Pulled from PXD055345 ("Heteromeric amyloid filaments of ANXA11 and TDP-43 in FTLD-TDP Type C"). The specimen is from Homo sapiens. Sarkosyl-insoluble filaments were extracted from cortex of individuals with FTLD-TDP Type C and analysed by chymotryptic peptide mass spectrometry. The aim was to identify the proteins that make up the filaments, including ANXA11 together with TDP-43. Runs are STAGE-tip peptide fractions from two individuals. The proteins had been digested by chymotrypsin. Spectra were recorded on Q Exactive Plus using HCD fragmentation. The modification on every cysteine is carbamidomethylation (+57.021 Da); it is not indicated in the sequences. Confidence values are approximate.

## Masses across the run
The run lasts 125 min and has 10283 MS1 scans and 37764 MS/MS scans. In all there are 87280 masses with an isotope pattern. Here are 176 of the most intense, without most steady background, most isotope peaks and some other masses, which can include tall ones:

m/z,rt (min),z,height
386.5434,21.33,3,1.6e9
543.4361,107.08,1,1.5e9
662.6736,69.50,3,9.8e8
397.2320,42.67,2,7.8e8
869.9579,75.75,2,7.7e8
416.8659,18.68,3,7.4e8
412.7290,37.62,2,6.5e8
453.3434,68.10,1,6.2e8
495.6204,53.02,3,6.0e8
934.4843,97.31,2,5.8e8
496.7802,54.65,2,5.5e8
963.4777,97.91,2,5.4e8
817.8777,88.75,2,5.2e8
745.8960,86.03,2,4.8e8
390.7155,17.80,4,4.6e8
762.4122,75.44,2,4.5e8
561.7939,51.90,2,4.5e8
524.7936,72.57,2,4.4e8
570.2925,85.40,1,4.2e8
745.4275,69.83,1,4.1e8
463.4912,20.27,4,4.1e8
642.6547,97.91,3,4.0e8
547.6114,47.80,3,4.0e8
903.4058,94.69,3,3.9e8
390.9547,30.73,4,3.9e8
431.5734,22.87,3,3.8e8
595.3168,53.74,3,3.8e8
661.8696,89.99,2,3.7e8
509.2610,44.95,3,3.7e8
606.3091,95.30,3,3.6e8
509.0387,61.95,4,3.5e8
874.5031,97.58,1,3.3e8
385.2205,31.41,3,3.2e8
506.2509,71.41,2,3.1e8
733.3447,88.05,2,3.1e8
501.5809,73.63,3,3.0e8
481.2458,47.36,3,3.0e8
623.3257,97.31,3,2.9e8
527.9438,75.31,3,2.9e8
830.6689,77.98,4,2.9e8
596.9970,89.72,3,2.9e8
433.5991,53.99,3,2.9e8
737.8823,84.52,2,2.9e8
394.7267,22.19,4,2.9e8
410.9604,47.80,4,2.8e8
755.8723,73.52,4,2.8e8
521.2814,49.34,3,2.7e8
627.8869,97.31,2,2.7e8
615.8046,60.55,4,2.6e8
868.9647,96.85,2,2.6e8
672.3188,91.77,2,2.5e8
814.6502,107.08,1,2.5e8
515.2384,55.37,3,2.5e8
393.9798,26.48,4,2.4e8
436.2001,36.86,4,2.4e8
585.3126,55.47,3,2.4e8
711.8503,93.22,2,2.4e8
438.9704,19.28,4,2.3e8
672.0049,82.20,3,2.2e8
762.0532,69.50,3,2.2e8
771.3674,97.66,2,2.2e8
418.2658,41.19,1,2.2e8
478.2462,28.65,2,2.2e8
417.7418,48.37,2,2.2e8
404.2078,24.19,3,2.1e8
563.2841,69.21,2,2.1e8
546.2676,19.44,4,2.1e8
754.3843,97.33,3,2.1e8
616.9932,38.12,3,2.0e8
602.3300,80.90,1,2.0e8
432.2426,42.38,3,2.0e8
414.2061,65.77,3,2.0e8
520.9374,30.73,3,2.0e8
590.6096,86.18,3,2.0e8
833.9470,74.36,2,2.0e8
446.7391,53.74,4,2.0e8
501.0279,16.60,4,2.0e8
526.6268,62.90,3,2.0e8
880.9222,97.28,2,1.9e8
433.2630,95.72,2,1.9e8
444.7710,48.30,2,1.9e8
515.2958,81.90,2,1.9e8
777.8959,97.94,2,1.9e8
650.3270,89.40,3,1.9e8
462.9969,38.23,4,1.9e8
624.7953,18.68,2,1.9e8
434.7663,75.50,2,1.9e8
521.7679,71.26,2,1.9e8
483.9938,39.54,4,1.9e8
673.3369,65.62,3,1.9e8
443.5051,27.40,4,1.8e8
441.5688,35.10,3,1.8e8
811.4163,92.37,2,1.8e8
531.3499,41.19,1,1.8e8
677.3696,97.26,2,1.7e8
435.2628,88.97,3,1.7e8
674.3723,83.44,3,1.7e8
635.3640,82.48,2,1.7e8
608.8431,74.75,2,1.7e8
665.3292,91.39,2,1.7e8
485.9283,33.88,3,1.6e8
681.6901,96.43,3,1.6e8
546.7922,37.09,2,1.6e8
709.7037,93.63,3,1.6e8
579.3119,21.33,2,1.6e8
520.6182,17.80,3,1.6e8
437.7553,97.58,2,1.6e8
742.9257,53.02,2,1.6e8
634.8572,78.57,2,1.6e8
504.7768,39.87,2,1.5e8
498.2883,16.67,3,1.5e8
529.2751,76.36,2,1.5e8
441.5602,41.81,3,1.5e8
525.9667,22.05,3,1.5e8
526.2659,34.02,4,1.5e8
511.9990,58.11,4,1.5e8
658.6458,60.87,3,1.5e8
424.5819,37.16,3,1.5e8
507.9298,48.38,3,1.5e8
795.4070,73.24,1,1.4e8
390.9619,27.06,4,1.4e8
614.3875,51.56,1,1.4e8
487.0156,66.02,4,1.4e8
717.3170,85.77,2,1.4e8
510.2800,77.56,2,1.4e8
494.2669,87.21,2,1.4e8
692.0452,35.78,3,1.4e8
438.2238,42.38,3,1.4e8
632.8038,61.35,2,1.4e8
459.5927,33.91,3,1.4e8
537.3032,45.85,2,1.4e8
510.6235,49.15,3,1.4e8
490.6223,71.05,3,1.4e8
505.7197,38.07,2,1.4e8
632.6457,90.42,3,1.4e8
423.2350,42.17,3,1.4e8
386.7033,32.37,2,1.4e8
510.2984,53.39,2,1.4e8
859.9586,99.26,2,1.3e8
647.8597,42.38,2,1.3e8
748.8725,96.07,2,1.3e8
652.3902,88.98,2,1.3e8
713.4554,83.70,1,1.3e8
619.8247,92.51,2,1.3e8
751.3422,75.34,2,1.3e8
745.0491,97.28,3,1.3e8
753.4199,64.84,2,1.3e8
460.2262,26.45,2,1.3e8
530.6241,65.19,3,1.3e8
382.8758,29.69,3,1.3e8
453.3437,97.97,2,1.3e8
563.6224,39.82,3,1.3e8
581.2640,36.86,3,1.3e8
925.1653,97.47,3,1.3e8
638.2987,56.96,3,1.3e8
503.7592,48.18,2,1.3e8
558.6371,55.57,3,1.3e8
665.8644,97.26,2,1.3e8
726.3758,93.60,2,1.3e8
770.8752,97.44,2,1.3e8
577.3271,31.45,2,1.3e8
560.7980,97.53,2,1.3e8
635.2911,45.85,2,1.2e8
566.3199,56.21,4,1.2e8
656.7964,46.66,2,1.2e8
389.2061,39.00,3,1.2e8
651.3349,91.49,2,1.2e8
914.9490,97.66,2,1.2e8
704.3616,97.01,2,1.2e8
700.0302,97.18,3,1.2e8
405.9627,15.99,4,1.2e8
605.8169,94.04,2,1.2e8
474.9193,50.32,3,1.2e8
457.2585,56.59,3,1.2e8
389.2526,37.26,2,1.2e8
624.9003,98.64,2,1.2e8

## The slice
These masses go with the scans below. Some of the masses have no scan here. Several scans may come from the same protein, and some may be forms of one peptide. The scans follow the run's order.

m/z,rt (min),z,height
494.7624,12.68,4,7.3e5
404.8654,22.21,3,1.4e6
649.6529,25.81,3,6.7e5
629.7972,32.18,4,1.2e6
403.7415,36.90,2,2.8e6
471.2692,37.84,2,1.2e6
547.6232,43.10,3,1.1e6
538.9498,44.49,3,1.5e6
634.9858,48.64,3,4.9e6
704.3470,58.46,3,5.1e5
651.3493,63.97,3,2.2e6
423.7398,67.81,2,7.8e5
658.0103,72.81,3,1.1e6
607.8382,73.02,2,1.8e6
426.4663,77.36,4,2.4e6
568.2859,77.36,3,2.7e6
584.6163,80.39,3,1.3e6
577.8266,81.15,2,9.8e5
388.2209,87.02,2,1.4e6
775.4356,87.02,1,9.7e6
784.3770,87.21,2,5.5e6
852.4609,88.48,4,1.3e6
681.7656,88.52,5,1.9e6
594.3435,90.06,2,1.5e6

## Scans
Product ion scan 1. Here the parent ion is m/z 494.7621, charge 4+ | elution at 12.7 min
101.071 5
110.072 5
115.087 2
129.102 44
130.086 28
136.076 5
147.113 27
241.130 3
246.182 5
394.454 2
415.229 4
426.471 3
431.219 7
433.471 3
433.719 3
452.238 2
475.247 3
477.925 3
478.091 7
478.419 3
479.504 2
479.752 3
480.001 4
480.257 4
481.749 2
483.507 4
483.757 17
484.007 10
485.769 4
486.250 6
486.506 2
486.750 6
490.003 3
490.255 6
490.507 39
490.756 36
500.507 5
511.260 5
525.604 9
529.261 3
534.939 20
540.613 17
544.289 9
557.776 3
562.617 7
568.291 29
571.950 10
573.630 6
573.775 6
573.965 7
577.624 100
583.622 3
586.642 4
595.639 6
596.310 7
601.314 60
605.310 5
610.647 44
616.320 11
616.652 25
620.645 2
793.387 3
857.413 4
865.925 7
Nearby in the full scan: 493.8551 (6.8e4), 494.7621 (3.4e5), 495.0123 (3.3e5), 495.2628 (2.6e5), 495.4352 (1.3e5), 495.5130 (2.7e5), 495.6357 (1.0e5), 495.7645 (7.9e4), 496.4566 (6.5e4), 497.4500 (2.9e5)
What each peak is: no assignments
Likeliest peptide: unknown

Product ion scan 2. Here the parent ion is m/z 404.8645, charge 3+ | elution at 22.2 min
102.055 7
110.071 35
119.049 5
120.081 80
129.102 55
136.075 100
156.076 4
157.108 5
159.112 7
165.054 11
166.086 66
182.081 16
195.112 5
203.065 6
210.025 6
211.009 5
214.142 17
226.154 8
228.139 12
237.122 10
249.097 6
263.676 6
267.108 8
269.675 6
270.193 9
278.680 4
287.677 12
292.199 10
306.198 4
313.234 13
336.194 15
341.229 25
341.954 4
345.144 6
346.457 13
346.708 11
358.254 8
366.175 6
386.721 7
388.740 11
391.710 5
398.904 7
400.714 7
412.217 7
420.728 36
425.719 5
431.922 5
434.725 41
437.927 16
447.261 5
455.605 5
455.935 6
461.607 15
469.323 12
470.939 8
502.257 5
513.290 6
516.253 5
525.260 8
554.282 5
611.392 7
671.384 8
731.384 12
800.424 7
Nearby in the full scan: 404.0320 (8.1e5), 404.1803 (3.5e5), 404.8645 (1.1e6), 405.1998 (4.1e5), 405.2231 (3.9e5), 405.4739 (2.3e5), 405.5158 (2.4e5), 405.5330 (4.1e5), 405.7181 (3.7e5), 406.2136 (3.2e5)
What each peak is:
- y1+, 182.081
- y2+, 345.144
- b6+, 731.384
- b7++, 434.725
- b8++, 516.253
- b7-H2O++, 425.719
- internal VEH, 366.175
- Imm-E, 102.055
- Imm-H, 110.071
- Imm-Y, 136.075
Likeliest peptide: RKSMVEHYY
Conf.: strong, 90%

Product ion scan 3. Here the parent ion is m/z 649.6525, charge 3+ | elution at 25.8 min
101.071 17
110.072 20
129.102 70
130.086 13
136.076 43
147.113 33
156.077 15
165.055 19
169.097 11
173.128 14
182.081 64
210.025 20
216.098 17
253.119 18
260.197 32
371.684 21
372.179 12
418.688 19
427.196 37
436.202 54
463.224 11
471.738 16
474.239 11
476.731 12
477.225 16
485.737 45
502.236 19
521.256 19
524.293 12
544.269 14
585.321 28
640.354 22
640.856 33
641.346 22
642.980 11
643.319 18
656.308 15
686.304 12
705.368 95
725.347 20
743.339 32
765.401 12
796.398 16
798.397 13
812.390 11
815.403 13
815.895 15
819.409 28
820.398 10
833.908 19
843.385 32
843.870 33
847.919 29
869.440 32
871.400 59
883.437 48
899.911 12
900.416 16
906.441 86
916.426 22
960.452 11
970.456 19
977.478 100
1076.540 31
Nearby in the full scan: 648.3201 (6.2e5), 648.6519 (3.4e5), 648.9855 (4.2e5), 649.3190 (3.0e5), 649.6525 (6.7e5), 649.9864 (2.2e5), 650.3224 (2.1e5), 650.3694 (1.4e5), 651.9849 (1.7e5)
What each peak is:
- y1+, 182.081
- y2+, 253.119
- y6+, 705.368
- y7+, 819.409
- y8+, 906.441
- y9+, 977.478
- y10+, 1076.540
- b5+, 502.236
- b7+, 656.308
- b8+, 743.339
- b8++, 372.179
- b9+, 871.400
- b9++, 436.202
- b10+, 970.456
- b10++, 485.737
- b11++, 521.256
- b16++, 812.390
- b17++, 847.919
- b18++, 883.437
- y9-NH3+, 960.452
- b9-H2O++, 427.196
- b10-H2O++, 476.731
- b10-NH3++, 477.225
- a5+, 474.239
- internal SQ, 216.098
- internal PRQAA, 524.293
- Imm-Q, 101.071
- Imm-Y, 136.076
Likeliest peptide: GSRNSPGSQVASNPRQAAY
Conf.: very strong, 99%

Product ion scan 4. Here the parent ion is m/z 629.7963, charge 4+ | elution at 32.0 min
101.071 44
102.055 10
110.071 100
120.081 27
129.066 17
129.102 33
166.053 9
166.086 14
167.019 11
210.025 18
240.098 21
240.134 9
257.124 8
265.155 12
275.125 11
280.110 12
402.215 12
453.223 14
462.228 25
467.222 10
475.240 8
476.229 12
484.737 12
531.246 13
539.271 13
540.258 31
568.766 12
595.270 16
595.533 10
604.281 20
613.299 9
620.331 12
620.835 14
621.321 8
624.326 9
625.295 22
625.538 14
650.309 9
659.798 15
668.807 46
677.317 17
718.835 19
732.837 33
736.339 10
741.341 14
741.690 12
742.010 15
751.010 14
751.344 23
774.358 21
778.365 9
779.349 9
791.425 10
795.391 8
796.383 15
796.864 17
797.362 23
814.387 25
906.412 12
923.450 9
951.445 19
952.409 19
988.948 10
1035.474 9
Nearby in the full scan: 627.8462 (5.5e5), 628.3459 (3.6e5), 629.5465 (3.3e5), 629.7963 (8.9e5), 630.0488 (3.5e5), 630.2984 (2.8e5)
What each peak is:
- y1+, 166.086
- y2+, 265.155
- y3+, 402.215
- y4+, 539.271
- y6+, 795.391
- y7+, 923.450
- y7++, 462.228
- y12++, 718.835
- b7+, 814.387
- b8+, 951.445
- b8++, 476.229
- b9++, 540.258
- b10++, 568.766
- b11++, 604.281
- b12++, 668.807
- b13++, 732.837
- b14++, 796.864
- b17++, 988.948
- b19+++, 751.010
- y5-NH3+, 650.309
- y6-NH3+, 778.365
- y7-NH3+, 906.412
- y13-NH3++, 774.358
- b7-H2O+, 796.383
- b7-NH3+, 797.362
- b8-H2O++, 467.222
- b9-H2O++, 531.246
- b12-H2O++, 659.798
- a1+, 102.055
- precursor-NH3++++, 625.295
- internal GA, 129.066
- internal QQ, 257.124
- internal HH, 275.125
- Imm-Q, 101.071
- Imm-H, 110.071
- Imm-F, 120.081
- b19+++ M+1, 751.344
Likeliest peptide: ENVRMPSHQGAEQQQQQHHVF at M+1
Conf.: very strong, 99%

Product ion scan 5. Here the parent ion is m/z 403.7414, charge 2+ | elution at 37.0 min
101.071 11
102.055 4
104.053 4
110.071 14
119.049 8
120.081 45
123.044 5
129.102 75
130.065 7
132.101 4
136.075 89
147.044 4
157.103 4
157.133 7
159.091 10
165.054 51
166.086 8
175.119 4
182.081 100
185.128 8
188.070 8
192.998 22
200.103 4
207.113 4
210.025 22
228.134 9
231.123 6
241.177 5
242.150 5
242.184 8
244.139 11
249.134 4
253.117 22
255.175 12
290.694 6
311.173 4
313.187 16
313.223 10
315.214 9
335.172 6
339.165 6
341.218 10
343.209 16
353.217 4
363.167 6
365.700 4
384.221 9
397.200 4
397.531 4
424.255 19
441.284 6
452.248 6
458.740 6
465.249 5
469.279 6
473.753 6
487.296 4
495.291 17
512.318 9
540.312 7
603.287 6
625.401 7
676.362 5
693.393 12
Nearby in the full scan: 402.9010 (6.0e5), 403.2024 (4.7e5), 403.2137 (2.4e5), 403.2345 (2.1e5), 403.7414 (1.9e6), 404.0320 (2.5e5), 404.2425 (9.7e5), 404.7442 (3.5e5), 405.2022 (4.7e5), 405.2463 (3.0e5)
What each peak is:
- y1+, 182.081
- y2+, 253.117
- y6+, 693.393
- b2+, 242.150
- b4+, 441.284
- b6+, 625.401
- y6-NH3+, 676.362
- b3-NH3+, 353.217
- b4-NH3+, 424.255
- internal KAL, 313.223
- Imm-Q, 101.071
- Imm-Y, 136.075
Likeliest peptide: LQKALAY
Conf.: strong, 85%
Other candidates: something else [very weak, 15%]

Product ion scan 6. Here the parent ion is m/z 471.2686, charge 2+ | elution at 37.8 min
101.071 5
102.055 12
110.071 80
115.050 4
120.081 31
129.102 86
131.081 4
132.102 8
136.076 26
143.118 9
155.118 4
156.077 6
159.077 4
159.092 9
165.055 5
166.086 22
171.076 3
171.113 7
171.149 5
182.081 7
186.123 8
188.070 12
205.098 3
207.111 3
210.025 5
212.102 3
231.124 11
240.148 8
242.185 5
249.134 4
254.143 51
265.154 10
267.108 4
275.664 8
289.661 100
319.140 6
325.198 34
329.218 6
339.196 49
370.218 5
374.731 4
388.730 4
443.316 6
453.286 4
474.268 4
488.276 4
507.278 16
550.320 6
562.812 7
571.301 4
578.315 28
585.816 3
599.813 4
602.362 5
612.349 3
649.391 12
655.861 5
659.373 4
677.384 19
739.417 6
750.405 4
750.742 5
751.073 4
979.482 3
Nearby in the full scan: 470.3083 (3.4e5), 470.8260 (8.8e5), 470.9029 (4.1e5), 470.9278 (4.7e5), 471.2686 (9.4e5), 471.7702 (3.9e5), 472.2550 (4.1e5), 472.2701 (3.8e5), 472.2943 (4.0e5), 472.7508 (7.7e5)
What each peak is:
- y1+, 166.086
- y2+, 265.154
- b3+, 370.218
- b4+, 507.278
- b4++, 254.143
- b5+, 578.315
- b5++, 289.661
- b6+, 677.384
- b6++, 339.196
- b7++, 388.730
- b6-H2O+, 659.373
- a5+, 550.320
- a6+, 649.391
- internal AV-CO, 143.118
- internal AV, 171.113
- Imm-H, 110.071
- Imm-F, 120.081
Likeliest peptide: RNVHAVVF
Conf.: strong, 90%

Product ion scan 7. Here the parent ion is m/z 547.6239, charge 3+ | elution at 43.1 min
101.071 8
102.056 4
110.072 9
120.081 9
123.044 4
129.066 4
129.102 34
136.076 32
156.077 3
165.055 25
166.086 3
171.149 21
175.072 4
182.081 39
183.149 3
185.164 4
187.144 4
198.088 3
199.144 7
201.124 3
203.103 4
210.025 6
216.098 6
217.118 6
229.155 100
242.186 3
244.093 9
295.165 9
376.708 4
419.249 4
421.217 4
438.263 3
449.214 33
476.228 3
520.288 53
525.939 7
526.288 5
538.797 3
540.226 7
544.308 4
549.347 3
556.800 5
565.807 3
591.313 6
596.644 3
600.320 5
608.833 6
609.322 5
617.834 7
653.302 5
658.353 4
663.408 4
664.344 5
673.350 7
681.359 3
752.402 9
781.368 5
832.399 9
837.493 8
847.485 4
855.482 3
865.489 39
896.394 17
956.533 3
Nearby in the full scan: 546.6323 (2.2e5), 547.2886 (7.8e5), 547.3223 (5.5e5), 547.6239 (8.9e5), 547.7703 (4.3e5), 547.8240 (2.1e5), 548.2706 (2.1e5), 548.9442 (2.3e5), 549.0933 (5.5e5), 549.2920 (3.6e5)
What each peak is:
- y1+, 182.081
- y2+, 295.165
- b2+, 242.186
- b8+, 956.533
- b10++, 565.807
- b11++, 609.322
- b12++, 673.350
- y8-H2O+, 896.394
- b7-H2O++, 419.249
- b10-H2O++, 556.800
- b11-H2O++, 600.320
- b12-H2O++, 664.344
- Imm-Q, 101.071
- Imm-E, 102.056
- Imm-Y, 136.076
Likeliest peptide: KIKEINETSSSQLY at M+1
Conf.: very strong, 99%

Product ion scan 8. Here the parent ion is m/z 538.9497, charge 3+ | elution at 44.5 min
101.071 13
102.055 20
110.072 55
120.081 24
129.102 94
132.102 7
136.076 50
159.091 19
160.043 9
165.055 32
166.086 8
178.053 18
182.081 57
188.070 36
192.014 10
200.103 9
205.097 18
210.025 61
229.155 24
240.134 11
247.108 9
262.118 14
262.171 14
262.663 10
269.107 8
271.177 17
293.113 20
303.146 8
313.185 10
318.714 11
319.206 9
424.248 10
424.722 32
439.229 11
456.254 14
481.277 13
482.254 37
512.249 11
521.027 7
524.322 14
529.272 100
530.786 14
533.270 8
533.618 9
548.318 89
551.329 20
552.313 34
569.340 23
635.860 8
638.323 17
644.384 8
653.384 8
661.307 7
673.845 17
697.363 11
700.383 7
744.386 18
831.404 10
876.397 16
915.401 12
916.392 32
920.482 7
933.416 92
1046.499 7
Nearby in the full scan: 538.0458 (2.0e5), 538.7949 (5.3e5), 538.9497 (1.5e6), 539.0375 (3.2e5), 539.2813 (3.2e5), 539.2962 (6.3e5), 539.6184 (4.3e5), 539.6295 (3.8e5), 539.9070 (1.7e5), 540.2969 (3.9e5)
What each peak is:
- y1+, 205.097
- y2+, 262.118
- y5+, 661.307
- y7+, 876.397
- y8+, 933.416
- y9+, 1046.499
- b4+, 456.254
- b5+, 569.340
- y8-H2O+, 915.401
- y8-NH3+, 916.392
- b2-NH3+, 240.134
- b2-H2O++, 120.081
- b4-NH3+, 439.229
- b5-H2O+, 551.329
- b5-NH3+, 552.313
- b13-NH3++, 697.363
- a1+, 101.071
- precursor-NH3+++, 533.270
- internal AQI, 313.185
- Imm-E, 102.055
- Imm-W, 159.091
Likeliest peptide: QKAQIIGSQRENGW
Conf.: very strong, 99%

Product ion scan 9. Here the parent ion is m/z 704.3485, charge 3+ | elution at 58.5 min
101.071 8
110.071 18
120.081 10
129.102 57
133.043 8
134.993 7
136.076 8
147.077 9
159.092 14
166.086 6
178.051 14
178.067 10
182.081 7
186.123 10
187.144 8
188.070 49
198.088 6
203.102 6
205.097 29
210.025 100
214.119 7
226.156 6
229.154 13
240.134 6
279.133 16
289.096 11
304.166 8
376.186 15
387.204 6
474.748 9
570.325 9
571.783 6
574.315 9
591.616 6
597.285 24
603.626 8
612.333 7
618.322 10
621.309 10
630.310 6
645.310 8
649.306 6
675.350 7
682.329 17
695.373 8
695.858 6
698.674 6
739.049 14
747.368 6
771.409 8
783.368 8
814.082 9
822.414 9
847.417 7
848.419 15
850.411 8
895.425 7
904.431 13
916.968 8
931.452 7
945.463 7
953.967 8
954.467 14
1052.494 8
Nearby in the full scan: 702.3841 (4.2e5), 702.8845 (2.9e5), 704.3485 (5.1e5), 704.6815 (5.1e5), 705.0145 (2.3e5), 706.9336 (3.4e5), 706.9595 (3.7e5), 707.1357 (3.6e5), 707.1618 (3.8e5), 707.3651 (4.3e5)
What each peak is:
- y1+, 205.097
- y2+, 304.166
- y5+, 675.350
- y6+, 822.414
- y8+, 1052.494
- b2+, 289.096
- b6++, 387.204
- b8+, 931.452
- b11++, 645.310
- b13++, 783.368
- b14++, 847.417
- b15++, 904.431
- b16++, 953.967
- b10-H2O++, 571.783
- b15-H2O++, 895.425
- b16-NH3++, 945.463
- a1+, 133.043
- precursor-NH3+++, 698.674
- Imm-Q, 101.071
- Imm-F, 120.081
- Imm-W, 159.092
- b16++ M+1, 954.467
Likeliest peptide: CQKKIDASQTEFEKNVW
Conf.: very strong, 99%

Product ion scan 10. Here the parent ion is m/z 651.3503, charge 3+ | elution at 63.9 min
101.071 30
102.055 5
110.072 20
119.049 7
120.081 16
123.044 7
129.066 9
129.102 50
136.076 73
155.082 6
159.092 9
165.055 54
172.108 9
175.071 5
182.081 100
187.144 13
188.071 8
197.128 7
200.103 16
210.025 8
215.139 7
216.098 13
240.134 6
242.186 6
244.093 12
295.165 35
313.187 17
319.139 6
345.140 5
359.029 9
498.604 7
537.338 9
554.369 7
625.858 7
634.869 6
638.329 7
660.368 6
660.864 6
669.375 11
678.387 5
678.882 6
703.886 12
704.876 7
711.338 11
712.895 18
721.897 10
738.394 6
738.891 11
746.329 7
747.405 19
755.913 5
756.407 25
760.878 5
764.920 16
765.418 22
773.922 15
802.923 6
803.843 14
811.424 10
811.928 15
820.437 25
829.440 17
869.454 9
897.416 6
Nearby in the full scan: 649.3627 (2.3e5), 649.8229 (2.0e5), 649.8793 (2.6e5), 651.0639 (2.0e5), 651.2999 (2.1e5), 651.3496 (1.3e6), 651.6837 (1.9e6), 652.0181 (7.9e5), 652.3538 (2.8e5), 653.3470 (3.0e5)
What each peak is:
- y1+, 182.081
- y2+, 295.165
- y14++, 820.437
- b2+, 200.103
- b3+, 313.187
- b5+, 554.369
- b11++, 634.869
- b12++, 678.387
- b13++, 721.897
- b14++, 765.418
- b15++, 829.440
- y14-H2O++, 811.424
- y14-NH3++, 811.928
- b5-NH3+, 537.338
- b11-H2O++, 625.858
- b12-H2O++, 669.375
- b13-H2O++, 712.895
- b14-H2O++, 756.407
- a1+, 101.071
- a2+, 172.108
- internal SS, 175.071
- internal SQ, 216.098
- internal LK, 242.186
- internal NE, 244.093
- internal NET, 345.140
- Imm-E, 102.055
- Imm-Y, 136.076
Likeliest peptide: QALKIKEINETSSSQLY
Conf.: very strong, 99%

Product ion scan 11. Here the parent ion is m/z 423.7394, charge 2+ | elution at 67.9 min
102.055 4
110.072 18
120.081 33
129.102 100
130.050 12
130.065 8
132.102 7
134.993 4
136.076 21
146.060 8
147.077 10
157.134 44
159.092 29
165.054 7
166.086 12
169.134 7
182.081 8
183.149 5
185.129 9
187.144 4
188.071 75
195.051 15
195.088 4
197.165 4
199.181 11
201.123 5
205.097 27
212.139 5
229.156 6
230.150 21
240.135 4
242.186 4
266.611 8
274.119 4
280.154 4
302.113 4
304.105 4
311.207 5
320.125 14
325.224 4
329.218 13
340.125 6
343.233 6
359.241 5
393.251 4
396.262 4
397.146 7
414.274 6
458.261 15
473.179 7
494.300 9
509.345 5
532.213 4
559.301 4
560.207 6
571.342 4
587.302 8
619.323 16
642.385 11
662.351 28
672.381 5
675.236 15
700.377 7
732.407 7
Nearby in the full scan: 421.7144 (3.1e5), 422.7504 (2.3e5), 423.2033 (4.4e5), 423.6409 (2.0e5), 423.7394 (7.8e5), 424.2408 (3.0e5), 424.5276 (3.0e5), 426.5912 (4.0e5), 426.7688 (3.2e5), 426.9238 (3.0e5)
What each peak is:
- y1+, 205.097
- y2+, 320.125
- y5+, 662.351
- b2+, 185.129
- b4+, 414.274
- b6+, 642.385
- y2-H2O+, 302.113
- b4-H2O+, 396.262
- b5-H2O+, 509.345
- a2+, 157.134
- internal LKT-H2O, 325.224
- internal LKT, 343.233
- internal KTID, 458.261
- Imm-W, 159.092
Likeliest peptide: ALKTIDW
Conf.: strong, 85%
Other candidates: something else [very weak, 15%]

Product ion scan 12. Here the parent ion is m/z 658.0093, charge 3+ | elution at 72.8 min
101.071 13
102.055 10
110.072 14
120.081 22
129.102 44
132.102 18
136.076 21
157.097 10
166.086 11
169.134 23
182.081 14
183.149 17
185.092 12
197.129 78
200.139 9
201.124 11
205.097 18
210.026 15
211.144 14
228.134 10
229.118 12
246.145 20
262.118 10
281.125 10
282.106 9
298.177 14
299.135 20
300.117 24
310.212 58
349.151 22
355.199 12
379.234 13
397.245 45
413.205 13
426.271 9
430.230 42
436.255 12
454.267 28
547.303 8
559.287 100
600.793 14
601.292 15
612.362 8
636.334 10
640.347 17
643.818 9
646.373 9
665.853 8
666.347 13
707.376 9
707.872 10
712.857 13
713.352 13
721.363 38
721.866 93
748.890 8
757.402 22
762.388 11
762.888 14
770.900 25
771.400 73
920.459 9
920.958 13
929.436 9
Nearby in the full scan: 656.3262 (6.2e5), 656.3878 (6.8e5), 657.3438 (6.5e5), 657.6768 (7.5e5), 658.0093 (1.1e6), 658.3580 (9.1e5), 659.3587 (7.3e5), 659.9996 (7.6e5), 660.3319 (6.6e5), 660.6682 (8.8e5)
What each peak is:
- y1+, 132.102
- y2+, 246.145
- y4+, 430.230
- b2+, 157.097
- b10++, 600.793
- b12++, 721.363
- b13++, 770.900
- y2-H2O+, 228.134
- y2-NH3+, 229.118
- y4-NH3+, 413.205
- b12-NH3++, 712.857
- b13-NH3++, 762.388
- a2+, 129.102
- internal PSN-H2O, 281.125
- internal PSN, 299.135
- Imm-Q, 101.071
- Imm-E, 102.055
- b10++ M+1, 601.292
- b12-NH3++ M+1, 713.352
- b12++ M+1, 721.866
- b13-NH3++ M+1, 762.888
- b13++ M+1, 771.400
Likeliest peptide: VGNKCDLREQIQVPSNL at M+2
Conf.: strong, 85%
Other candidates: something else [very weak, 15%]

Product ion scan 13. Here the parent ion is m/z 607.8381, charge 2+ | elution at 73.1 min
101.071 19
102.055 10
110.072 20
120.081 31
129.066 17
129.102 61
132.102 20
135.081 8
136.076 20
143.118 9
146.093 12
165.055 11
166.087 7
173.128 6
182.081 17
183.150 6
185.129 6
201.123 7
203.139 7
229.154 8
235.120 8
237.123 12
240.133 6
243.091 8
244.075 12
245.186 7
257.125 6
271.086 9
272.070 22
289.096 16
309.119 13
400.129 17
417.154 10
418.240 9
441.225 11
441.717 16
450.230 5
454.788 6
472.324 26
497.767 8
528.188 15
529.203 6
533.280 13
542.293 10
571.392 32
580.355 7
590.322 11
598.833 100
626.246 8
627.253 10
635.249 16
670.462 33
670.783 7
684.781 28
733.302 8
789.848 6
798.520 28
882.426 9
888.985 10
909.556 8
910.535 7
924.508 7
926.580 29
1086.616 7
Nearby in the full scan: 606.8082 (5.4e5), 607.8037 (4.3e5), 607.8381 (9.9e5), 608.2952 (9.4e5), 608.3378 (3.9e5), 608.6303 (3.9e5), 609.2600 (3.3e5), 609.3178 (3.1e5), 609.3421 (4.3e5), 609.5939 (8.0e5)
What each peak is:
- y1+, 132.102
- y2+, 203.139
- y4+, 472.324
- y5+, 571.392
- y6+, 670.462
- y7+, 798.520
- y8+, 926.580
- y9+, 1086.616
- b2+, 289.096
- b3+, 417.154
- b7++, 450.230
- b9++, 542.293
- y2-H2O+, 185.129
- y8-NH3+, 909.556
- b2-H2O+, 271.086
- b2-NH3+, 272.070
- b3-NH3+, 400.129
- b4-NH3+, 528.188
- b5-NH3+, 627.253
- b7-NH3+, 882.426
- b7-H2O++, 441.225
- b7-NH3++, 441.717
- b8-H2O++, 497.767
- b9-H2O++, 533.280
- a1+, 101.071
- precursor-H2O++, 598.833
- internal QQ, 257.125
Likeliest peptide: QCQQVVRIAL
Conf.: very strong, 99%

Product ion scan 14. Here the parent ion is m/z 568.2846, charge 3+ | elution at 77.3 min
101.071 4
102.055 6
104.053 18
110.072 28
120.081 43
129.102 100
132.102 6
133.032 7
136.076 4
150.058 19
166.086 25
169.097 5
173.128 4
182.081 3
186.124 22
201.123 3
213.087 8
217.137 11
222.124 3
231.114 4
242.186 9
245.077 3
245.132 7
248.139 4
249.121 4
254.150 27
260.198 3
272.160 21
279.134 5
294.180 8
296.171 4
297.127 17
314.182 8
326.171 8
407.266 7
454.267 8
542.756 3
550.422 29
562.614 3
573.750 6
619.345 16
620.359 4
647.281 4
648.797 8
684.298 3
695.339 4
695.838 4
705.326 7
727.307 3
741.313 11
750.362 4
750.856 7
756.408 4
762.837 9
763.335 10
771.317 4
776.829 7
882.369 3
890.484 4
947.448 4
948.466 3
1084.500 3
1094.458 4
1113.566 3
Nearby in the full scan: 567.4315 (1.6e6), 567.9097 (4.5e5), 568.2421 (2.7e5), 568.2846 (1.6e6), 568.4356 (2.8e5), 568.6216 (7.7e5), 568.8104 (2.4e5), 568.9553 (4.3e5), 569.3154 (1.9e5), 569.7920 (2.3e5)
What each peak is:
- y1+, 166.086
- y2+, 294.180
- y3+, 407.266
- y5+, 619.345
- y6+, 756.408
- y9+, 1113.566
- y11++, 695.339
- b2+, 186.124
- b3+, 314.182
- b6+, 705.326
- b8+, 947.448
- b9+, 1084.500
- b9++, 542.756
- b11++, 648.797
- y12-H2O++, 750.362
- y12-NH3++, 750.856
- b2-NH3+, 169.097
- b3-H2O+, 296.171
- b4-H2O++, 222.124
- precursor-NH3+++, 562.614
- internal PDL, 326.171
- internal PDLK, 454.267
- Imm-Q, 101.071
- Imm-E, 102.055
- Imm-H, 110.072
- Imm-F, 120.081
- y11++ M+1, 695.838
Likeliest peptide: GKQFEDELHPDLKF
Conf.: very strong, 99%

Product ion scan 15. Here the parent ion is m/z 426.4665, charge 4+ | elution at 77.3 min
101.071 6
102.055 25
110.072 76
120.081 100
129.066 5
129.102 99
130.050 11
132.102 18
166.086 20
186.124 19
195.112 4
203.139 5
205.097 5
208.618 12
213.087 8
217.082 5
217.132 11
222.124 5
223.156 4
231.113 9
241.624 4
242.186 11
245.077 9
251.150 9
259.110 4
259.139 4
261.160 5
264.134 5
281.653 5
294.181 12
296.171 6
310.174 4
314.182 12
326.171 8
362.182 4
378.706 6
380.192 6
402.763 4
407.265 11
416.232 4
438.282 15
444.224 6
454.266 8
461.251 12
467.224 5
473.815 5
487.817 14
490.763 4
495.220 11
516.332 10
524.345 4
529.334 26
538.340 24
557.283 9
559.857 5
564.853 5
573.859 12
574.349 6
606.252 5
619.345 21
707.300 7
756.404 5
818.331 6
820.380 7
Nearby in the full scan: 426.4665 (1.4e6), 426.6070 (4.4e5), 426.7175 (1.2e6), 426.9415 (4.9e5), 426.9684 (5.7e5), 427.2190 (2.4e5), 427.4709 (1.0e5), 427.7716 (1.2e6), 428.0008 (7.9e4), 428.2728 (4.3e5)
Same neutral mass as scan 14, in a different charge state and at about the same time. The peaks in common include that scan's b2+, b3+, y1+, y2+, y3+, y5+ and y6+.
What each peak is:
- y1+, 166.086
- y2+, 294.181
- y3+, 407.265
- y5+, 619.345
- y5++, 310.174
- y6+, 756.404
- y6++, 378.706
- y9++, 557.283
- b2+, 186.124
- b3+, 314.182
- b4+, 461.251
- y8-H2O++, 490.763
- b3-H2O+, 296.171
- b4-NH3+, 444.224
- b4-H2O++, 222.124
- internal PD, 213.087
- internal ED-CO, 217.082
- internal LH-CO, 223.156
- internal LK, 242.186
- internal ED, 245.077
- internal LH, 251.150
- internal PDL, 326.171
- internal ELH-H2O, 362.182
- internal ELH, 380.192
- internal PDLK, 454.266
- internal DELH, 495.220
- Imm-Q, 101.071
- Imm-E, 102.055
- Imm-H, 110.072
- Imm-F, 120.081
Likeliest peptide: GKQFEDELHPDLKF
Conf.: very strong, 99%

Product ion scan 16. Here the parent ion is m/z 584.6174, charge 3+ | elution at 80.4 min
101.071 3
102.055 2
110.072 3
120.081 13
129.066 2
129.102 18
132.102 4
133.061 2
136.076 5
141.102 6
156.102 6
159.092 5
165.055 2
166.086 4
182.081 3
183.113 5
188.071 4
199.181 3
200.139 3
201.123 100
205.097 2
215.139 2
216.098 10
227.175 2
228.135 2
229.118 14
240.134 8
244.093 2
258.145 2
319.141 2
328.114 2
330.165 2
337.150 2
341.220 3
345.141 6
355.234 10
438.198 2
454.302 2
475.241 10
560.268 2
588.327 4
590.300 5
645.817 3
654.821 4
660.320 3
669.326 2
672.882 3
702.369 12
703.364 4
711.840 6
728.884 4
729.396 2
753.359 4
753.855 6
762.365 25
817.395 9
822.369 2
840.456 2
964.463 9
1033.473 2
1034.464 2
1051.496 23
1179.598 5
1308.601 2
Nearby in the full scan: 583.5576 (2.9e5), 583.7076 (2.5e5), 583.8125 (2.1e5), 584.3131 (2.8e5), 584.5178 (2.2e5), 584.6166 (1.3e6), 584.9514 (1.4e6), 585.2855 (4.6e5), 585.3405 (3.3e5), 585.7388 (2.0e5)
What each peak is:
- y1+, 205.097
- y2+, 319.141
- y3+, 475.241
- y4+, 588.327
- y5+, 702.369
- y6+, 817.395
- y7+, 964.463
- y8+, 1051.496
- y9+, 1179.598
- y9++, 590.300
- y10++, 654.821
- y11++, 711.840
- y12++, 762.365
- b2+, 229.118
- b3+, 330.165
- y8-NH3+, 1034.464
- y10-H2O++, 645.817
- y12-H2O++, 753.359
- y12-NH3++, 753.855
- a2+, 201.123
- internal NI-CO, 200.139
- internal IT, 215.139
- internal TN, 216.098
- internal NI, 228.135
- internal EK-H2O, 240.134
- internal NE, 244.093
- internal EK, 258.145
- internal TNE, 345.141
- Imm-E, 102.055
- Imm-F, 120.081
- Imm-W, 159.092
Likeliest peptide: DITNEKSFDNIRNW
Conf.: very strong, 99%

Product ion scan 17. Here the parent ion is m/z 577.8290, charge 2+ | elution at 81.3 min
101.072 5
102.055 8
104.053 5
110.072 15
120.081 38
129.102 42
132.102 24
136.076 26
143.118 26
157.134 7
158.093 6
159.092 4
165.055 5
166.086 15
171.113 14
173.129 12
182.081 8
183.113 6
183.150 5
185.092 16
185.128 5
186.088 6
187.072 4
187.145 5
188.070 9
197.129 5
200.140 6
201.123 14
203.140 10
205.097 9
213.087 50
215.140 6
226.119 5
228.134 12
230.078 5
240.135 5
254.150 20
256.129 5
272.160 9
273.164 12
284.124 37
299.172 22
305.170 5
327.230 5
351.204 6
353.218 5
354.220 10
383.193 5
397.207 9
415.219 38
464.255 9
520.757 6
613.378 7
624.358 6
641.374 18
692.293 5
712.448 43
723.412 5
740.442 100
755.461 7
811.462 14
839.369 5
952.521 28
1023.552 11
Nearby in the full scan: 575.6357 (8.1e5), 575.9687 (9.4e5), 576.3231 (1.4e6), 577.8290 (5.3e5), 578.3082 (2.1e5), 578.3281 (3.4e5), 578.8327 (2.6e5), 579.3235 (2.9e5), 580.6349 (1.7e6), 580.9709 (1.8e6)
What each peak is:
- y1+, 132.102
- y2+, 203.140
- y4+, 415.219
- b2+, 186.088
- b6+, 641.374
- b7+, 740.442
- b9+, 952.521
- b10+, 1023.552
- y2-H2O+, 185.128
- y4-H2O+, 397.207
- b7-NH3+, 723.412
- a2+, 158.093
- a6+, 613.378
- a7+, 712.448
- internal PDA, 284.124
- internal VPDA, 383.193
Likeliest peptide: NAVRSLVPDAL
Conf.: very strong, 99%

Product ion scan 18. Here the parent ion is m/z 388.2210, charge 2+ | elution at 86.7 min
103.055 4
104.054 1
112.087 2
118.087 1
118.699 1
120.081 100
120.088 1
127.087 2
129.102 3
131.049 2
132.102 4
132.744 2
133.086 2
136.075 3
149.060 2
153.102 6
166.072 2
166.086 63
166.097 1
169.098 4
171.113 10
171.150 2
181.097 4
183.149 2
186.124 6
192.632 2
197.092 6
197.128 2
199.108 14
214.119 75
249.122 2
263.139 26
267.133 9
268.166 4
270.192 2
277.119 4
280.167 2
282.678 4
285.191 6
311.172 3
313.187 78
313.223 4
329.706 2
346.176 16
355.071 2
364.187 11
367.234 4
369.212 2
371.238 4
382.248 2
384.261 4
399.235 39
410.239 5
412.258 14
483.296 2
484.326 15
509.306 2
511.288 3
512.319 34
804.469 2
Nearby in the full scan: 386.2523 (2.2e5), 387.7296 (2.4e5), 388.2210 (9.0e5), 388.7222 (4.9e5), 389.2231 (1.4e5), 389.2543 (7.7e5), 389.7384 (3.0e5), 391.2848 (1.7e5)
What each peak is:
- y1+, 166.086
- y2+, 267.133
- y3+, 364.187
- b2+, 214.119
- b3+, 313.187
- b4+, 412.258
- b5+, 509.306
- y2-H2O+, 249.122
- y3-H2O+, 346.176
- b2-NH3+, 197.092
- a2+, 186.124
- a3+, 285.191
- a4+, 384.261
- internal PT-CO, 171.113
- internal PT-H2O, 181.097
- internal VP, 197.128
- internal PT, 199.108
- internal NVVP, 410.239
- Imm-F, 120.081
Likeliest peptide: VNVVPTF
Conf.: strong, 90%

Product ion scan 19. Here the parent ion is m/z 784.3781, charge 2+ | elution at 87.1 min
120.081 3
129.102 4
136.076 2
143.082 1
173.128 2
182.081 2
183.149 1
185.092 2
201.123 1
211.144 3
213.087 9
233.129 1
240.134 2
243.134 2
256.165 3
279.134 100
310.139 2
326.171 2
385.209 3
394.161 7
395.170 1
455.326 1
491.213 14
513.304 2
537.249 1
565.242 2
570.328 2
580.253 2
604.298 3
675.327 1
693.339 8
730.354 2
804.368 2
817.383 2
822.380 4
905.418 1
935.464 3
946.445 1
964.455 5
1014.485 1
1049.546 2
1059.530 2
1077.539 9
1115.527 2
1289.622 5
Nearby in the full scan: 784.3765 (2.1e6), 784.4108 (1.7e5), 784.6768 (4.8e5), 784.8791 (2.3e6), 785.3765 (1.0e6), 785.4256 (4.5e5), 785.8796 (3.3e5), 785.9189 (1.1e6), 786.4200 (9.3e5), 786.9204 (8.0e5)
What each peak is:
- y1+, 182.081
- y2+, 279.134
- y3+, 394.161
- y4+, 491.213
- y5+, 604.298
- b2+, 143.082
- b3+, 256.165
- b4+, 385.209
- b5+, 513.304
- b6+, 570.328
- b7+, 730.354
- b8+, 817.383
- b9+, 964.455
- b10+, 1077.539
- b12+, 1289.622
- b9-H2O+, 946.445
- b10-H2O+, 1059.530
- a10+, 1049.546
- internal LP-CO, 183.149
- internal PD-CO, 185.092
- internal LP, 211.144
- internal PD, 213.087
- internal LE, 243.134
- internal PDP, 310.139
- internal LPD, 326.171
- Imm-F, 120.081
- Imm-Y, 136.076
Likeliest peptide: AALEKGCSFLPDPY
Conf.: very strong, 99%

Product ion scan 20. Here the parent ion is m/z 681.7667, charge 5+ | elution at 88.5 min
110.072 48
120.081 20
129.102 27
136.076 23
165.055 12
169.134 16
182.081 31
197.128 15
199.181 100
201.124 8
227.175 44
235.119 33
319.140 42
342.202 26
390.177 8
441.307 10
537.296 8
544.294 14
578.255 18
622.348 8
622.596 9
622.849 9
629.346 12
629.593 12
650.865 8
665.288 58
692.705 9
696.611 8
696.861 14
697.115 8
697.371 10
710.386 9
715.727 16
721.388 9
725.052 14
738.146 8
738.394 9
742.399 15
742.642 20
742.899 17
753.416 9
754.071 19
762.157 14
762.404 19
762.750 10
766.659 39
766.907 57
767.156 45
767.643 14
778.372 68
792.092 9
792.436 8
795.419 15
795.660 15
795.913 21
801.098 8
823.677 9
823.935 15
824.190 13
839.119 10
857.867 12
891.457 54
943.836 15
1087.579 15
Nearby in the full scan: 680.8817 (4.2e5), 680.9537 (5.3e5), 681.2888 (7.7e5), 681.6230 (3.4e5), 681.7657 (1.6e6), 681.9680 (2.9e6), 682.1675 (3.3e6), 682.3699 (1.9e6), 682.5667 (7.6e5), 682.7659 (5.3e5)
What each peak is:
- y1+, 182.081
- y2+, 319.140
- y3+, 390.177
- y5+, 578.255
- y6+, 665.288
- y7+, 778.372
- y8+, 891.457
- y10+, 1087.579
- y10++, 544.294
- y26+++, 943.836
- b2+, 227.175
- b3+, 342.202
- a2+, 199.181
- internal PV-CO, 169.134
- internal PV, 197.128
- internal IS, 201.124
- internal PH, 235.119
- Imm-H, 110.072
- Imm-Y, 136.076
Likeliest peptide: ILDPHTAVAKVVADRVQDKTCPVIISSTAHY
Conf.: strong, 90%

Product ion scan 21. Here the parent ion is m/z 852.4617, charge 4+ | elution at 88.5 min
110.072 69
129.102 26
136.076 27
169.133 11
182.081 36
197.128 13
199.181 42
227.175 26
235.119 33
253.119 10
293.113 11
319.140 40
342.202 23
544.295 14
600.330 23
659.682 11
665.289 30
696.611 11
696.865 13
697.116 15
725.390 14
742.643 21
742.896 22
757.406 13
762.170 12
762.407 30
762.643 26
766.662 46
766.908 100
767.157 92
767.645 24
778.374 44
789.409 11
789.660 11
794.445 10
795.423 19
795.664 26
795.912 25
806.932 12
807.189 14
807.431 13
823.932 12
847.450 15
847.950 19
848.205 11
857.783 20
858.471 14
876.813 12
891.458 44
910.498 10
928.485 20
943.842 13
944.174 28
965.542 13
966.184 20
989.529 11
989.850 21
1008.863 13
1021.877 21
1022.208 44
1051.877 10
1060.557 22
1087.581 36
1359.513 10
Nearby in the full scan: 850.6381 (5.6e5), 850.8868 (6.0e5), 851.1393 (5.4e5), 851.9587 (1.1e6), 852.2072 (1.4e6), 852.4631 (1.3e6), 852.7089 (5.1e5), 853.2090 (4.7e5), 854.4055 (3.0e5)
What each peak is:
- y1+, 182.081
- y2+, 319.140
- y6+, 665.289
- y7+, 778.374
- y8+, 891.458
- y10+, 1087.581
- y10++, 544.295
- y26+++, 943.842
- y27+++, 989.529
- y28+++, 1021.877
- y28++++, 766.662
- b2+, 227.175
- b3+, 342.202
- a2+, 199.181
- precursor-H2O++++, 847.450
- Imm-H, 110.072
- Imm-Y, 136.076
- y28++++ M+1, 766.908
- y28++++ M+2, 767.157
- y26+++ M+1, 944.174
- y28+++ M+1, 1022.208
Likeliest peptide: ILDPHTAVAKVVADRVQDKTCPVIISSTAHY at M+2
Conf.: strong, 90%

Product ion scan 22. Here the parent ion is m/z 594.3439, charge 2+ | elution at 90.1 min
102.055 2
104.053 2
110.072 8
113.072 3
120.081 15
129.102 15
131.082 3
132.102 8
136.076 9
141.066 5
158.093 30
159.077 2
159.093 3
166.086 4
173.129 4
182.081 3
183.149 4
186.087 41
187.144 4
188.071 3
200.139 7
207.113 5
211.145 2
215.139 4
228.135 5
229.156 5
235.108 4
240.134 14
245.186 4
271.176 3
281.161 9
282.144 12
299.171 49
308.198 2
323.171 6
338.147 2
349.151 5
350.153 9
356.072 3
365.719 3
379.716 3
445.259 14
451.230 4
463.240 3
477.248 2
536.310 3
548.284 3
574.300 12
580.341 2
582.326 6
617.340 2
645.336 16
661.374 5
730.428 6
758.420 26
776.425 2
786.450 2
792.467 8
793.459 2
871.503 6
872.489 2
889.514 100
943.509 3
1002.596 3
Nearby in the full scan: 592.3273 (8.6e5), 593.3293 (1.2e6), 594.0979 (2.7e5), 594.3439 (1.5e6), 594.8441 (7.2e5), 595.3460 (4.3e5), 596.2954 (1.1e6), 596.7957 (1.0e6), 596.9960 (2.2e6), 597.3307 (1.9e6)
What each peak is:
- y1+, 132.102
- y2+, 245.186
- y5+, 582.326
- y7+, 792.467
- y8+, 889.514
- y9+, 1002.596
- b2+, 186.087
- b3+, 299.171
- y8-H2O+, 871.503
- b3-H2O+, 281.161
- b3-NH3+, 282.144
- a2+, 158.093
- a3+, 271.176
- internal LP-CO, 183.149
- internal LP, 211.145
- internal LPP, 308.198
- internal HEA, 338.147
- internal PPLH, 445.259
- internal LHEA, 451.230
- internal PLHE, 477.248
- internal PLHEA, 548.284
- internal PPLHE, 574.300
- internal PPLHEA, 645.336
- Imm-E, 102.055
- Imm-H, 110.072
Likeliest peptide: NALPPLHEALL
Conf.: very strong, 98%

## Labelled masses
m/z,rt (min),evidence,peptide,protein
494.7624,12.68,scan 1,not assigned,-
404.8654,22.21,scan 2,RKSMVEHYY,RAB33A
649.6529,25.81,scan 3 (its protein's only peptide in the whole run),GSRNSPGSQVASNPRQAAY,XRN2 (rests on one peptide)
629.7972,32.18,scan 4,ENVRMPSHQGAEQQQQQHHVF at M+1,SEC31A
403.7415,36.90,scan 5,LQKALAY,-
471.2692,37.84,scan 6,RNVHAVVF,RAB33A (or a close relative)
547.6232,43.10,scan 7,KIKEINETSSSQLY at M+1,THNSL1
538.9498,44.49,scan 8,QKAQIIGSQRENGW,THNSL1
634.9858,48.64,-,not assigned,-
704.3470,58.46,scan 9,CQKKIDASQTEFEKNVW,SEC31A
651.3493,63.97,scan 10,QALKIKEINETSSSQLY,THNSL1
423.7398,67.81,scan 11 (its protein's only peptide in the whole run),ALKTIDW,ATP5PD (rests on one peptide)
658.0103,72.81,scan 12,VGNKCDLREQIQVPSNL at M+2,RAB33A
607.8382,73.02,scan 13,QCQQVVRIAL,TPRG1L
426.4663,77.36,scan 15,GKQFEDELHPDLKF,PPIL1
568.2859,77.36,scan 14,GKQFEDELHPDLKF,PPIL1
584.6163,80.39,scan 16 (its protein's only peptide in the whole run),DITNEKSFDNIRNW,RAB8A (rests on one peptide)
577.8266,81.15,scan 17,NAVRSLVPDAL,SRR
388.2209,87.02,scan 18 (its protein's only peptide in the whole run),VNVVPTF,FAU (rests on one peptide)
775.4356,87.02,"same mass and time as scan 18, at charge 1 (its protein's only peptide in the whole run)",VNVVPTF,FAU (rests on one peptide)
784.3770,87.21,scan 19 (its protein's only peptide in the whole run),AALEKGCSFLPDPY,PSAP (rests on one peptide)
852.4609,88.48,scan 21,ILDPHTAVAKVVADRVQDKTCPVIISSTAHY at M+2,THNSL1
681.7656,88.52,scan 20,ILDPHTAVAKVVADRVQDKTCPVIISSTAHY,THNSL1
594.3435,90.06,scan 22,NALPPLHEALL,THNSL1

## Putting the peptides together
- Scans 2, 6 and 12: 3 peptides of Ras-related protein Rab-33A (RAB33A, Q14088). These scans cover residues 99-115 and 149-165 of its 237 residues. 1 of the peptides could also come from a close relative.
- Scans 4 and 9: 2 peptides of Protein transport protein Sec31A (SEC31A, O94979). These scans cover residues 408-428 and 458-474 of its 1220 residues.
- Scans 7, 8, 10, 20, 21 and 22: 5 peptides of Threonine synthase-like 1 (THNSL1, Q8IYQ7). These scans cover residues 416-429, 638-668, 677-693 and 699-709 of its 743 residues.